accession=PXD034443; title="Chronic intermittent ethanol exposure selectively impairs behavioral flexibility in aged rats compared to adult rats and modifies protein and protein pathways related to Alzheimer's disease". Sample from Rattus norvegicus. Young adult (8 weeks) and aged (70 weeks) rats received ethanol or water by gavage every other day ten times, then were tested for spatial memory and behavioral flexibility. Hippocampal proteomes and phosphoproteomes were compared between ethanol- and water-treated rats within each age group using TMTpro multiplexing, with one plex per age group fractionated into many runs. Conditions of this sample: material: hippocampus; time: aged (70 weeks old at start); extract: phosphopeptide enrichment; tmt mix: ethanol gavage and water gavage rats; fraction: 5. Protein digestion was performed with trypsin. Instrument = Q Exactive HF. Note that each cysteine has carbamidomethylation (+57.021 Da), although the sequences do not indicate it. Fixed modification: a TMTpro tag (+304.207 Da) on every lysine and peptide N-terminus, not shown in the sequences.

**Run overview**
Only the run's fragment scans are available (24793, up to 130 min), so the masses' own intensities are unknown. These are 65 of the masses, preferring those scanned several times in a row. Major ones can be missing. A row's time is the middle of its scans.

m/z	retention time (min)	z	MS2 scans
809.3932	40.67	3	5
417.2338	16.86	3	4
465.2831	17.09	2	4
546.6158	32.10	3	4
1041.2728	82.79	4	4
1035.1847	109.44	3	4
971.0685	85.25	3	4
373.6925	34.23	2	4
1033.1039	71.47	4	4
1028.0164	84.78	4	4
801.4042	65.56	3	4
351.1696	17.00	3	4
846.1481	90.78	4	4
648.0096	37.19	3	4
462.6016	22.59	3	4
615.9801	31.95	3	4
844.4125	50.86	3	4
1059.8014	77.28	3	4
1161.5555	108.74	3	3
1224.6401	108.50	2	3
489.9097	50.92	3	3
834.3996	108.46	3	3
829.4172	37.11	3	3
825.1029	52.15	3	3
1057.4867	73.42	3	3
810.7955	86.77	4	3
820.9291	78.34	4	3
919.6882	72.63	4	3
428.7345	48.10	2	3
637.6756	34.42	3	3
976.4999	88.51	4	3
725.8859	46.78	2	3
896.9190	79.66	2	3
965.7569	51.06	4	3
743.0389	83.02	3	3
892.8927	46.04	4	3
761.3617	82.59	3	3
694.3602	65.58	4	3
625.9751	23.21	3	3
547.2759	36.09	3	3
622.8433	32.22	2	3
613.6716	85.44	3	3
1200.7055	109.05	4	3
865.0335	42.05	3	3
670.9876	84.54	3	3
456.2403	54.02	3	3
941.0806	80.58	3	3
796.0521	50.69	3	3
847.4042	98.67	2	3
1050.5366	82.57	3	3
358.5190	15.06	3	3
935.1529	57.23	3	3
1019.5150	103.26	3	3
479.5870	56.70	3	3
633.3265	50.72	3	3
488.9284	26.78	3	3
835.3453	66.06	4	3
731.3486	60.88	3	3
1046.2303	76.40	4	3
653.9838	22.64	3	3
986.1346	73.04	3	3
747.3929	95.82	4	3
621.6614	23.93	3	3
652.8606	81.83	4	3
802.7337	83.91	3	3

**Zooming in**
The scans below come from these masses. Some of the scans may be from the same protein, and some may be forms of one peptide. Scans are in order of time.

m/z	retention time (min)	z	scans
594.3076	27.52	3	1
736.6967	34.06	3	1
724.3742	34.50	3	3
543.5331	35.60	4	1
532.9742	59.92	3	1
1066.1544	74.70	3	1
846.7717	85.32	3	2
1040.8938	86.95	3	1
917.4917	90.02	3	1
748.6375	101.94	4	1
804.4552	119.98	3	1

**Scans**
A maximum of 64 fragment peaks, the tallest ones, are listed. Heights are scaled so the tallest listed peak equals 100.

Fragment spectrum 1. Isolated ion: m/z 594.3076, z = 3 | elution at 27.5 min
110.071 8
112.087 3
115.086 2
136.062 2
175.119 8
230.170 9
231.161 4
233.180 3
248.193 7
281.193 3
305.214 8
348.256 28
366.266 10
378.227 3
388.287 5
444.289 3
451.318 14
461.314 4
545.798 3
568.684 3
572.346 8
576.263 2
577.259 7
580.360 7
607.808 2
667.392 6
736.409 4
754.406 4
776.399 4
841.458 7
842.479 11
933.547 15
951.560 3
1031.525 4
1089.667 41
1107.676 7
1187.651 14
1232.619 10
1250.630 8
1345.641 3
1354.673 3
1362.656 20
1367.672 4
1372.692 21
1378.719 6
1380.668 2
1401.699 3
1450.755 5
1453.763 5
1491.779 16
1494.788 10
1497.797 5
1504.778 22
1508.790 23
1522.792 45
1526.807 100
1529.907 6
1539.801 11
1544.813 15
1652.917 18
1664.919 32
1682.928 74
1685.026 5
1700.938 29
Peptide: RQPS(+79.97)SSSSEK
Probability correct: 70%
Competing matches: RQPSS(+79.97)SSSEK, 15%; another sequence or form, 15%
The doubt is over which residue is modified.
From: Voltage-dependent N-type calcium channel subunit alpha-1B (Cacna1b, Q02294)
Interpreted peaks under the best match: [(112.087, "imm(R-NH3)"), (231.161, "b(1)++"), (305.214, "tag ion"), (378.227, "b(4)-H3PO4++"), (451.318, "y(1)"), (461.314, "b(1)"), (572.346, "b(2)-NH3"), (580.360, "y(2)"), (667.392, "y(3)"), (736.409, "y(4)-H2O"), (841.458, "y(5)"), (842.479, "b(5)-H3PO4"), (1232.619, "b(9)-H3PO4")]

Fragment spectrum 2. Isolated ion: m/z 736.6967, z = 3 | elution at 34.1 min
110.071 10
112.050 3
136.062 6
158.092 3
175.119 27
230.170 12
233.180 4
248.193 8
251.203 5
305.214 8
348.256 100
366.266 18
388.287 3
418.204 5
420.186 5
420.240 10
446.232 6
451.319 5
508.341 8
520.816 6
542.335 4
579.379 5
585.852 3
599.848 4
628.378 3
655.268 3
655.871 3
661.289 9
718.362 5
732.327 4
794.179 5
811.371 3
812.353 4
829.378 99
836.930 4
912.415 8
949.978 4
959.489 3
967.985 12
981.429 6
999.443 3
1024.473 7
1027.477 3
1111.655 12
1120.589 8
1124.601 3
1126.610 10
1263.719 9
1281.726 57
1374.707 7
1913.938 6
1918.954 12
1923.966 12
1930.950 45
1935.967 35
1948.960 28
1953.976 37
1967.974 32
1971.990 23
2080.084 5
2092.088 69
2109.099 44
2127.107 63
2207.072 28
Peptide: DKTSAST(+79.97)PAGGEQDR
Probability correct: 98%
From: Voltage-dependent N-type calcium channel subunit alpha-1B (Cacna1b, Q02294)
Interpreted peaks: [(158.092, "y(1)-NH3"), (175.119, "y(1)"), (305.214, "tag ion"), (418.204, "y(3)"), (420.240, "b(1)"), (520.816, "b(4)++"), (599.848, "b(6)++"), (661.289, "y(6)"), (732.327, "y(7)"), (811.371, "y(8)-H2O"), (812.353, "y(8)-NH3"), (829.378, "y(8)"), (912.415, "y(9)-H3PO4"), (999.443, "y(10)-H3PO4"), (1111.655, "b(5)"), (1281.726, "b(7)-H3PO4")]

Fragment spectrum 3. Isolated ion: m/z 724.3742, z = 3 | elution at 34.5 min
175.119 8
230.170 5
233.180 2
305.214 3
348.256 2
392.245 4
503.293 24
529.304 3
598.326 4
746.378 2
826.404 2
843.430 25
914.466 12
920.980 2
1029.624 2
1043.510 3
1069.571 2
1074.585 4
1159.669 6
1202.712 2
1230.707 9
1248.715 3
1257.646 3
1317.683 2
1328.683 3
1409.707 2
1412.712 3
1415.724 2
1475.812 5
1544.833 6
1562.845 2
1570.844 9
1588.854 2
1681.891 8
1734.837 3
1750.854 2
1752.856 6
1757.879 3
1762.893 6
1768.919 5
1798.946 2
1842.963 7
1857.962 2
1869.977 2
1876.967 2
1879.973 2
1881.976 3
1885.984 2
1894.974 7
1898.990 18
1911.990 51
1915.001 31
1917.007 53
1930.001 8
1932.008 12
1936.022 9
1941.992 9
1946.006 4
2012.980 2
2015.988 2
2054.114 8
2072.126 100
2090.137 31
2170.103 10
Peptide: SHS(+79.97)KEAPGADTQVR
Probability correct: 99%
From: Voltage-dependent N-type calcium channel subunit alpha-1B (Cacna1b, Q02294)
Interpreted peaks: [(175.119, "y(1)"), (305.214, "tag ion"), (392.245, "b(1)"), (503.293, "y(4)"), (529.304, "b(2)"), (598.326, "b(3)-H3PO4"), (746.378, "y(7)"), (826.404, "y(8)-NH3"), (843.430, "y(8)"), (914.466, "y(9)"), (1043.510, "y(10)"), (1159.669, "b(5)-H3PO4"), (1230.707, "b(6)-H3PO4"), (1257.646, "b(5)"), (1328.683, "b(6)"), (1475.812, "y(11)"), (1544.833, "y(12)-H3PO4"), (1570.844, "b(10)-H3PO4"), (1681.891, "y(13)-H3PO4"), (1752.856, "b(11)-NH3")]

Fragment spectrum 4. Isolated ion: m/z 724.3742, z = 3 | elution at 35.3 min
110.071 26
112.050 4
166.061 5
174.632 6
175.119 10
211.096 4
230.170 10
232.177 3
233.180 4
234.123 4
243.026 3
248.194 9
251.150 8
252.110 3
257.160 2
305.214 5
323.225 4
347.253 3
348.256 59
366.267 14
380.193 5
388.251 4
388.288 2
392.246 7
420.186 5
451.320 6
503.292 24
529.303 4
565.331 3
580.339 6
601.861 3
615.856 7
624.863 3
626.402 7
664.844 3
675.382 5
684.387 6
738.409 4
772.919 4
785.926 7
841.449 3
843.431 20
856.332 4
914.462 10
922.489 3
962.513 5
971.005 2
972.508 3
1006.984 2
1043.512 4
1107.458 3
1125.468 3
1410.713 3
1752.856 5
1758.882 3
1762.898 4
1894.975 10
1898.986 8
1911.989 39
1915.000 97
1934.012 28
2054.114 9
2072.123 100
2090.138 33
Same precursor as scan 3. Recurring here: scan 3's b(1), b(2), y(1), y(4), y(8), y(9) and y(10).
Peptide: SHS(+79.97)KEAPGADTQVR
Probability correct: 99%
From: Voltage-dependent N-type calcium channel subunit alpha-1B (Cacna1b, Q02294)
Interpreted peaks: [(110.071, "imm(H)"), (175.119, "y(1)"), (257.160, "y(2)-NH3"), (305.214, "tag ion"), (392.246, "b(1)"), (503.292, "y(4)"), (529.303, "b(2)"), (580.339, "b(5)-H3PO4++"), (615.856, "b(6)-H3PO4++"), (664.844, "b(6)++"), (738.409, "y(11)++"), (772.919, "y(12)-H3PO4++"), (785.926, "b(10)-H3PO4++"), (841.449, "y(13)-H3PO4++"), (843.431, "y(8)"), (914.462, "y(9)"), (1043.512, "y(10)"), (1752.856, "b(11)-NH3")]

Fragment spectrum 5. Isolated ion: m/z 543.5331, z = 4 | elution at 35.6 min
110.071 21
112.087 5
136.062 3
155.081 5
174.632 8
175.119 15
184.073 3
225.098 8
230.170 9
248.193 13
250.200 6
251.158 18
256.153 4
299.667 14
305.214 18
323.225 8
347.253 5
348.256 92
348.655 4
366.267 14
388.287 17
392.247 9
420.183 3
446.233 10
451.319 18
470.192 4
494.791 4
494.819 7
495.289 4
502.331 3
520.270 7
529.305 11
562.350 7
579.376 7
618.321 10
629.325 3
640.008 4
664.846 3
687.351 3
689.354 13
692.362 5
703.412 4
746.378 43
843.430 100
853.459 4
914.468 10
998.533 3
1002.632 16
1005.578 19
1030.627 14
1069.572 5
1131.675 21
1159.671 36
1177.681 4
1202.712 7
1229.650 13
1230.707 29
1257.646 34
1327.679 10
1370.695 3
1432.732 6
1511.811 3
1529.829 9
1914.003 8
The same neutral mass as scan 3, at another charge. Shared peaks include that scan's b(1), b(2), b(5), y(1), y(7), y(8) and y(9).
Peptide: SHS(+79.97)KEAPGADTQVR
Probability correct: 98%
From: Voltage-dependent N-type calcium channel subunit alpha-1B (Cacna1b, Q02294)
Interpreted peaks: [(110.071, "imm(H)"), (112.087, "imm(R-NH3)"), (155.081, "int PG"), (175.119, "y(1)"), (256.153, "b(2)-H2O++"), (299.667, "b(3)-H3PO4++"), (305.214, "tag ion"), (348.655, "b(3)++"), (392.247, "b(1)"), (529.305, "b(2)"), (562.350, "int KE"), (618.321, "y(5)"), (629.325, "b(5)++"), (664.846, "b(6)++"), (689.354, "y(6)"), (746.378, "y(7)"), (843.430, "y(8)"), (914.468, "y(9)"), (1030.627, "b(4)-H3PO4"), (1159.671, "b(5)-H3PO4"), (1229.650, "a(5)"), (1230.707, "b(6)-H3PO4"), (1257.646, "b(5)")]

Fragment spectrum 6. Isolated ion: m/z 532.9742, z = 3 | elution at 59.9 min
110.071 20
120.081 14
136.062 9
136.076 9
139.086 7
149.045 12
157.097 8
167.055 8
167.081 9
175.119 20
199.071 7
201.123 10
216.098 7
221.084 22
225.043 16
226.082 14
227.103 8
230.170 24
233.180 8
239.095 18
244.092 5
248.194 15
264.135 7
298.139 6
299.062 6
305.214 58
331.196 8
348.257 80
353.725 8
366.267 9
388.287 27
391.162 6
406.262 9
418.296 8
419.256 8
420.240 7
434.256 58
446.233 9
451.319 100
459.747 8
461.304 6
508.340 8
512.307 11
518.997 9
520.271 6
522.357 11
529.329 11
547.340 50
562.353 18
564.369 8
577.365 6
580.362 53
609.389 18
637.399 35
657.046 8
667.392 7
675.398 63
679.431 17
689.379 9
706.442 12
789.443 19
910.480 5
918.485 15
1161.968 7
Peptide: ELQNEVEK
Probability correct: 99%
From: Polyadenylate-binding protein 2 (Pabpn1, A0A8I6A5F1)
Interpreted peaks: [(305.214, "tag ion"), (406.262, "a(1)"), (434.256, "b(1)"), (451.319, "y(1)"), (529.329, "b(2)-H2O"), (547.340, "b(2)"), (562.353, "y(2)-H2O"), (580.362, "y(2)"), (675.398, "b(3)"), (679.431, "y(3)"), (789.443, "b(4)"), (918.485, "b(5)")]

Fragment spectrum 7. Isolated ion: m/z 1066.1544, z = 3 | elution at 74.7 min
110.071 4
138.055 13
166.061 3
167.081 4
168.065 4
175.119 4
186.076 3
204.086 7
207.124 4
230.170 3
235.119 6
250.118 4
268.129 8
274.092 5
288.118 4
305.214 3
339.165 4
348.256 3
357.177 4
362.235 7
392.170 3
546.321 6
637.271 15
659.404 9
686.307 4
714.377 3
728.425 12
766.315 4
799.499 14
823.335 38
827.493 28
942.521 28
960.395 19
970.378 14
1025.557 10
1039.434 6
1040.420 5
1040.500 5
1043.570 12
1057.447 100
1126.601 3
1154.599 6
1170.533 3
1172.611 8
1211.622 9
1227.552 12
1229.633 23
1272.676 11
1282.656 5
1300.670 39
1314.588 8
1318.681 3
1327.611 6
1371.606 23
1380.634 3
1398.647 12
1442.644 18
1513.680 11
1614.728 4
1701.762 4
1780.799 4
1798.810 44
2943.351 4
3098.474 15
Peptide: GPSLS(+79.97)VDTEGAPSTAAGSGLPHGEGSTGCR
Probability correct: 99%
From: Voltage-dependent N-type calcium channel subunit alpha-1B (Cacna1b, Q02294)
Interpreted peaks: [(110.071, "imm(H)"), (175.119, "y(1)"), (207.124, "int PH-CO"), (235.119, "int PH"), (288.118, "int TEG"), (305.214, "tag ion"), (357.177, "int APST"), (362.235, "b(1)"), (392.170, "y(3)"), (546.321, "b(3)"), (637.271, "y(6)"), (659.404, "b(4)"), (686.307, "y(14)++"), (728.425, "b(5)-H3PO4"), (766.315, "y(7)"), (823.335, "y(8)"), (827.493, "b(6)-H3PO4"), (942.521, "b(7)-H3PO4"), (960.395, "y(9)"), (1039.434, "y(10)-H2O"), (1040.420, "y(10)-NH3"), (1040.500, "b(7)"), (1043.570, "b(8)-H3PO4"), (1057.447, "y(10)"), (1170.533, "y(11)"), (1172.611, "b(9)-H3PO4"), (1227.552, "y(12)"), (1229.633, "b(10)-H3PO4"), (1300.670, "b(11)-H3PO4"), (1314.588, "y(13)"), (1327.611, "b(10)"), (1371.606, "y(14)"), (1380.634, "b(11)-H2O"), (1398.647, "b(11)"), (1442.644, "y(15)"), (1513.680, "y(16)"), (1614.728, "y(17)"), (1701.762, "y(18)"), (1780.799, "y(19)-H2O"), (1798.810, "y(19)")]

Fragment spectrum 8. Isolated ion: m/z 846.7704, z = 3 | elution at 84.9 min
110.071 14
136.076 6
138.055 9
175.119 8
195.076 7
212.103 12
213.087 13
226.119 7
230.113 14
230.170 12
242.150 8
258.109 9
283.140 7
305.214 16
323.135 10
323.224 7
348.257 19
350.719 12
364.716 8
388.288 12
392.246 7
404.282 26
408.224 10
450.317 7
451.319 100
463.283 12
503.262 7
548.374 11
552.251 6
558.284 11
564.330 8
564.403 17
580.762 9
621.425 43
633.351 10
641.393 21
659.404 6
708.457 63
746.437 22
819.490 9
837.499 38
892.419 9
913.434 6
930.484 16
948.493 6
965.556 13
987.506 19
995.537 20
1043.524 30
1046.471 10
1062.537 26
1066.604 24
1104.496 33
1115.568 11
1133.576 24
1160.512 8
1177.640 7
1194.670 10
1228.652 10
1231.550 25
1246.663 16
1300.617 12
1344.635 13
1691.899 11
Peptide: SATS(+79.97)LSN(+0.98)GGAIQTQESGIK
Probability correct: 90%
From: Voltage-dependent N-type calcium channel subunit alpha-1B (Cacna1b, Q02294)
Interpreted peaks: [(212.103, "int QT-H2O"), (230.113, "int QT"), (242.150, "int IQ"), (258.109, "int QE"), (305.214, "tag ion"), (392.246, "b(1)"), (451.319, "y(1)"), (463.283, "b(2)"), (564.330, "b(3)"), (564.403, "y(2)"), (621.425, "y(3)"), (633.351, "b(4)-H3PO4"), (708.457, "y(4)"), (746.437, "b(5)-H3PO4"), (819.490, "y(5)-H2O"), (837.499, "y(5)"), (913.434, "b(6)-H2O"), (948.493, "b(7)-H3PO4"), (965.556, "y(6)"), (1046.471, "b(7)"), (1062.537, "b(9)-H3PO4"), (1066.604, "y(7)"), (1133.576, "b(10)-H3PO4"), (1160.512, "b(9)"), (1177.640, "y(8)-NH3"), (1194.670, "y(8)"), (1231.550, "b(10)"), (1246.663, "b(11)-H3PO4"), (1344.635, "b(11)")]

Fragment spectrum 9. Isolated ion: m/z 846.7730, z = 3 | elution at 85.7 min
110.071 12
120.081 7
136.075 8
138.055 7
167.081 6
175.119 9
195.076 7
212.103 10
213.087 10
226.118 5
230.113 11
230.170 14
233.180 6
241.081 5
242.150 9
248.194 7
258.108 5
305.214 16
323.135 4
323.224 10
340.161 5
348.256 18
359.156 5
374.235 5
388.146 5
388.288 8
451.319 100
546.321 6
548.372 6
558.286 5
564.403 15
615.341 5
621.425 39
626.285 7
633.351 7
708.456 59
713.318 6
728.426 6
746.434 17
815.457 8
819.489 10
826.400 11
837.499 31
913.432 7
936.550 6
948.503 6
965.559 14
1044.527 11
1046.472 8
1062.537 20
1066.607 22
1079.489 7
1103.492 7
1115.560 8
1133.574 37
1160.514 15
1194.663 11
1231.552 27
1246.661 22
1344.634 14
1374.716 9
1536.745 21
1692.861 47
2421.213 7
The same precursor as scan 8. A modification may sit on another residue here, which would move the fragments between the two sites. Recurring here: scan 8's y(1), y(2), y(3), y(4), y(5), y(6), y(7) and y(8).
Peptide: SAT(+79.97)SLSN(+0.98)GGAIQTQESGIK
Probability correct: 90%
From: Voltage-dependent N-type calcium channel subunit alpha-1B (Cacna1b, Q02294)
Interpreted peaks: [(212.103, "int QT-H2O"), (230.113, "int QT"), (242.150, "int IQ"), (258.108, "int QE"), (305.214, "tag ion"), (359.156, "int TQE"), (451.319, "y(1)"), (546.321, "b(3)-H3PO4"), (564.403, "y(2)"), (621.425, "y(3)"), (626.285, "b(3)-H2O"), (633.351, "b(4)-H3PO4"), (708.456, "y(4)"), (713.318, "b(4)-H2O"), (746.434, "b(5)-H3PO4"), (819.489, "y(5)-H2O"), (826.400, "b(5)-H2O"), (837.499, "y(5)"), (913.432, "b(6)-H2O"), (948.503, "b(7)-H3PO4"), (965.559, "y(6)"), (1046.472, "b(7)"), (1062.537, "b(9)-H3PO4"), (1066.607, "y(7)"), (1103.492, "b(8)"), (1133.574, "b(10)-H3PO4"), (1160.514, "b(9)"), (1194.663, "y(8)"), (1231.552, "b(10)"), (1246.661, "b(11)-H3PO4"), (1344.634, "b(11)"), (1374.716, "b(12)-H3PO4")]

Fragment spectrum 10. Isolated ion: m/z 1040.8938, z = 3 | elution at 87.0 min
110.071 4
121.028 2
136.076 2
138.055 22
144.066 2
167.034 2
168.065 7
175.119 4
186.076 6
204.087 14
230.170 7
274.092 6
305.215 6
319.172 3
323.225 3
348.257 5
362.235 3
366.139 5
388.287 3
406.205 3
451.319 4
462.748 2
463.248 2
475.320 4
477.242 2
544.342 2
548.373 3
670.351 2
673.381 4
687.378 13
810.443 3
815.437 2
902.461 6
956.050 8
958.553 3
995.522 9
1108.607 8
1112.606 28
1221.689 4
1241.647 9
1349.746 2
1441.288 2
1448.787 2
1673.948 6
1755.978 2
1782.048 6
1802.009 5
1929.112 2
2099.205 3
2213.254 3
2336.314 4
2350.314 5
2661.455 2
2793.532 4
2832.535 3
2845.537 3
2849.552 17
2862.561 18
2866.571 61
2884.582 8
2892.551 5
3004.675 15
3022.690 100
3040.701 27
Peptide: GLS(+79.97)EHNALLQKEPLSQPLASGSR
Probability correct: 99%
From: Voltage-dependent N-type calcium channel subunit alpha-1B (Cacna1b, Q02294)
Interpreted peaks: [(110.071, "imm(H)"), (175.119, "y(1)"), (305.215, "tag ion"), (319.172, "y(3)"), (362.235, "b(1)"), (406.205, "y(4)"), (462.748, "b(6)-H3PO4++"), (463.248, "b(6)-H3PO4++ isotope"), (475.320, "b(2)"), (477.242, "y(5)"), (544.342, "b(3)-H3PO4"), (670.351, "y(7)-NH3"), (673.381, "b(4)-H3PO4"), (687.378, "y(7)"), (810.443, "b(5)-H3PO4"), (815.437, "y(8)"), (902.461, "y(9)"), (956.050, "b(12)-H3PO4++"), (995.522, "b(7)-H3PO4"), (1108.607, "b(8)-H3PO4"), (1112.606, "y(11)"), (1221.689, "b(9)-H3PO4"), (1241.647, "y(12)"), (1349.746, "b(10)-H3PO4"), (1673.948, "y(13)"), (1782.048, "b(11)-H3PO4"), (1802.009, "y(14)"), (2099.205, "y(17)"), (2213.254, "y(18)"), (2336.314, "b(16)-H3PO4"), (2350.314, "y(19)"), (2661.455, "y(22)-H3PO4")]

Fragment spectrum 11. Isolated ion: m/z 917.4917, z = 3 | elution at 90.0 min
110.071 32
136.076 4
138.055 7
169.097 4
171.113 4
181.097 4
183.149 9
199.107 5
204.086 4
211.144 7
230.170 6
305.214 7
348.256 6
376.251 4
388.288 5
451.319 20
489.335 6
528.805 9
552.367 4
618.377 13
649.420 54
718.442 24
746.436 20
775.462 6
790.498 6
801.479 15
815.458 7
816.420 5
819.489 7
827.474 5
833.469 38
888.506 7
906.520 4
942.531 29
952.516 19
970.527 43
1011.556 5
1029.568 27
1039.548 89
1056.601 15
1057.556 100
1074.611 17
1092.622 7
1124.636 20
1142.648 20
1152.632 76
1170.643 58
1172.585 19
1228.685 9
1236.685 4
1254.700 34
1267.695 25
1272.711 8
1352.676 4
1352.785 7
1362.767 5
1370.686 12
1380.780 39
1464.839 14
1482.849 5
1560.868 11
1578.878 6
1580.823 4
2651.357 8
Peptide: ALEQSHSLPLPTPASTS(+79.97)PTK
Probability correct: 99%
From: Guanine nucleotide exchange factor DBS (Mcf2l, Q63406)
Interpreted peaks: [(110.071, "imm(H)"), (169.097, "int PA"), (171.113, "int PT-CO"), (181.097, "int PT-H2O"), (183.149, "int LP-CO"), (199.107, "int PT"), (211.144, "int LP"), (305.214, "tag ion"), (348.256, "a(1)"), (376.251, "b(1)"), (451.319, "y(1)"), (489.335, "b(2)"), (552.367, "y(2)"), (618.377, "b(3)"), (649.420, "y(3)"), (718.442, "y(4)-H3PO4"), (746.436, "b(4)"), (815.458, "b(5)-H2O"), (816.420, "y(4)"), (819.489, "y(5)-H3PO4"), (833.469, "b(5)"), (906.520, "y(6)-H3PO4"), (942.531, "a(6)"), (952.516, "b(6)-H2O"), (970.527, "b(6)"), (1029.568, "a(7)"), (1039.548, "b(7)-H2O"), (1057.556, "b(7)"), (1074.611, "y(8)-H3PO4"), (1142.648, "a(8)"), (1152.632, "b(8)-H2O"), (1170.643, "b(8)"), (1172.585, "y(8)"), (1267.695, "b(9)"), (1272.711, "y(10)-H3PO4"), (1352.676, "y(10)-H2O"), (1352.785, "a(10)"), (1362.767, "b(10)-H2O"), (1370.686, "y(10)"), (1380.780, "b(10)"), (1482.849, "y(12)-H3PO4"), (1560.868, "b(12)-H2O"), (1578.878, "b(12)"), (1580.823, "y(12)")]

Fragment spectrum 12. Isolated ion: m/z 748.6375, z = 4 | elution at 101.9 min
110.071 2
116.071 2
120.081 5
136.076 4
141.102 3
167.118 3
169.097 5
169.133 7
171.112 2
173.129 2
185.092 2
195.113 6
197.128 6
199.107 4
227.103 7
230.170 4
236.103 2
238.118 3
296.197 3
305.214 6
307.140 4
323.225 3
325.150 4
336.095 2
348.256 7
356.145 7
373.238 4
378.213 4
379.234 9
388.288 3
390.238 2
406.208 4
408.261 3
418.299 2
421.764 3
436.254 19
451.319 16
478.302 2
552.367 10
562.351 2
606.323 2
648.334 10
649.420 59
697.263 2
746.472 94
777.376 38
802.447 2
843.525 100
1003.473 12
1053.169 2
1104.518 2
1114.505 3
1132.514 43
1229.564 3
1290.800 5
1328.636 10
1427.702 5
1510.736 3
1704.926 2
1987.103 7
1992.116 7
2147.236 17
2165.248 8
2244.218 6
Peptide: MPDEPEEPVVTVSS(+79.97)PAVPPPTK
Probability correct: 70%
Competing matches: MPDEPEEPVVTVS(+79.97)SPAVPPPTK, 20%; MPDEPEEPVVT(+79.97)VSSPAVPPPTK, 5%
The doubt is over which residue is modified.
From: Bromodomain containing 4 (Brd4, D3ZGX8)
Interpreted peaks under the best match: [(141.102, "int PA-CO"), (167.118, "int PP-CO"), (169.097, "int PA"), (169.133, "int PV-CO"), (171.112, "int AV"), (195.113, "int PP"), (197.128, "int PV"), (199.107, "int PT"), (227.103, "int EP"), (296.197, "int PVV"), (305.214, "tag ion"), (336.095, "int S(+79.97)PA"), (356.145, "int EPE"), (408.261, "a(1)"), (436.254, "b(1)"), (451.319, "y(1)"), (552.367, "y(2)"), (648.334, "b(3)"), (649.420, "y(3)"), (697.263, "int PDEPEE"), (746.472, "y(4)"), (777.376, "b(4)"), (843.525, "y(5)"), (1003.473, "b(6)"), (1104.518, "a(7)"), (1114.505, "b(7)-H2O"), (1132.514, "b(7)"), (1229.564, "b(8)"), (1328.636, "b(9)"), (1427.702, "b(10)"), (1510.736, "b(11)-H2O")]

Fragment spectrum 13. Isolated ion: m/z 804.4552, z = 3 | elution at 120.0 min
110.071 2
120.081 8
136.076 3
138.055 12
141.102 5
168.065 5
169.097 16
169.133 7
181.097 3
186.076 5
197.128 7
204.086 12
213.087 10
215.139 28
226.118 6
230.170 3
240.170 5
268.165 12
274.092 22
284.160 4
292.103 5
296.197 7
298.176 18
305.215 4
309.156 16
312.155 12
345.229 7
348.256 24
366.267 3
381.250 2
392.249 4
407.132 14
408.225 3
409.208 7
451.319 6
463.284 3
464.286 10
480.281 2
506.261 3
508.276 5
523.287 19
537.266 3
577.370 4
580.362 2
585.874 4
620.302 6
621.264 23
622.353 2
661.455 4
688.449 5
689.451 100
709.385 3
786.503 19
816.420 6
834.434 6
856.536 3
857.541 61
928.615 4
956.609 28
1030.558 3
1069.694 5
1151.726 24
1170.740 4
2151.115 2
Peptide: GTLLPAVLTLPVPDVPQT(+79.97)PV
Probability correct: 99%
From: RCG31274 (Klhdc7a, A6ITN4)
Interpreted peaks: [(141.102, "int PA-CO"), (169.097, "int PA"), (197.128, "y(2)-H2O"), (213.087, "int PD"), (215.139, "y(2)"), (226.118, "int PQ"), (268.165, "int PAV"), (298.176, "y(3)-H3PO4"), (305.215, "tag ion"), (312.155, "int VPD"), (381.250, "int LPAV"), (407.132, "int PQT(+79.97)"), (409.208, "int PVPD"), (463.284, "b(2)"), (508.276, "int PVPDV"), (523.287, "y(5)-H3PO4"), (537.266, "int PDVPQ"), (621.264, "y(5)"), (622.353, "y(6)-H3PO4"), (661.455, "a(4)"), (689.451, "b(4)"), (786.503, "b(5)"), (834.434, "y(8)-H3PO4"), (857.541, "b(6)"), (928.615, "a(7)"), (956.609, "b(7)"), (1030.558, "y(10)-H3PO4"), (1069.694, "b(8)"), (1170.740, "b(9)")]

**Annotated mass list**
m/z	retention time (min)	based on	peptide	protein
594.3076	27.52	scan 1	RQPS(+79.97)SSSSEK (site uncertain)	Cacna1b
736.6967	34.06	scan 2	DKTSAST(+79.97)PAGGEQDR	Cacna1b
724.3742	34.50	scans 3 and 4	SHS(+79.97)KEAPGADTQVR	Cacna1b
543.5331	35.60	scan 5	SHS(+79.97)KEAPGADTQVR	Cacna1b
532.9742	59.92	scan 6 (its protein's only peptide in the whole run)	ELQNEVEK	Pabpn1 (rests on one peptide)
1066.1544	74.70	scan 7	GPSLS(+79.97)VDTEGAPSTAAGSGLPHGEGSTGCR	Cacna1b
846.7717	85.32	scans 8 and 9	SATS(+79.97)LSN(+0.98)GGAIQTQESGIK	Cacna1b
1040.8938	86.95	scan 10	GLS(+79.97)EHNALLQKEPLSQPLASGSR	Cacna1b
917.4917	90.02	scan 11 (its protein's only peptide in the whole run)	ALEQSHSLPLPTPASTS(+79.97)PTK	Mcf2l (rests on one peptide)
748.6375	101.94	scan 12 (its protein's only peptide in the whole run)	MPDEPEEPVVTVSS(+79.97)PAVPPPTK (site uncertain)	Brd4 (rests on one peptide)
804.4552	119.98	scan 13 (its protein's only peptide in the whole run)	GTLLPAVLTLPVPDVPQT(+79.97)PV	Klhdc7a (rests on one peptide)

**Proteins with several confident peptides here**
- Scans 1, 2, 3, 4, 5, 7, 8, 9 and 10: 6 peptides of Voltage-dependent N-type calcium channel subunit alpha-1B (Cacna1b, Q02294). These scans cover residues 859-873, 896-909, 1916-1934, 2069-2098, 2112-2121 and 2228-2250 of its 2336 residues.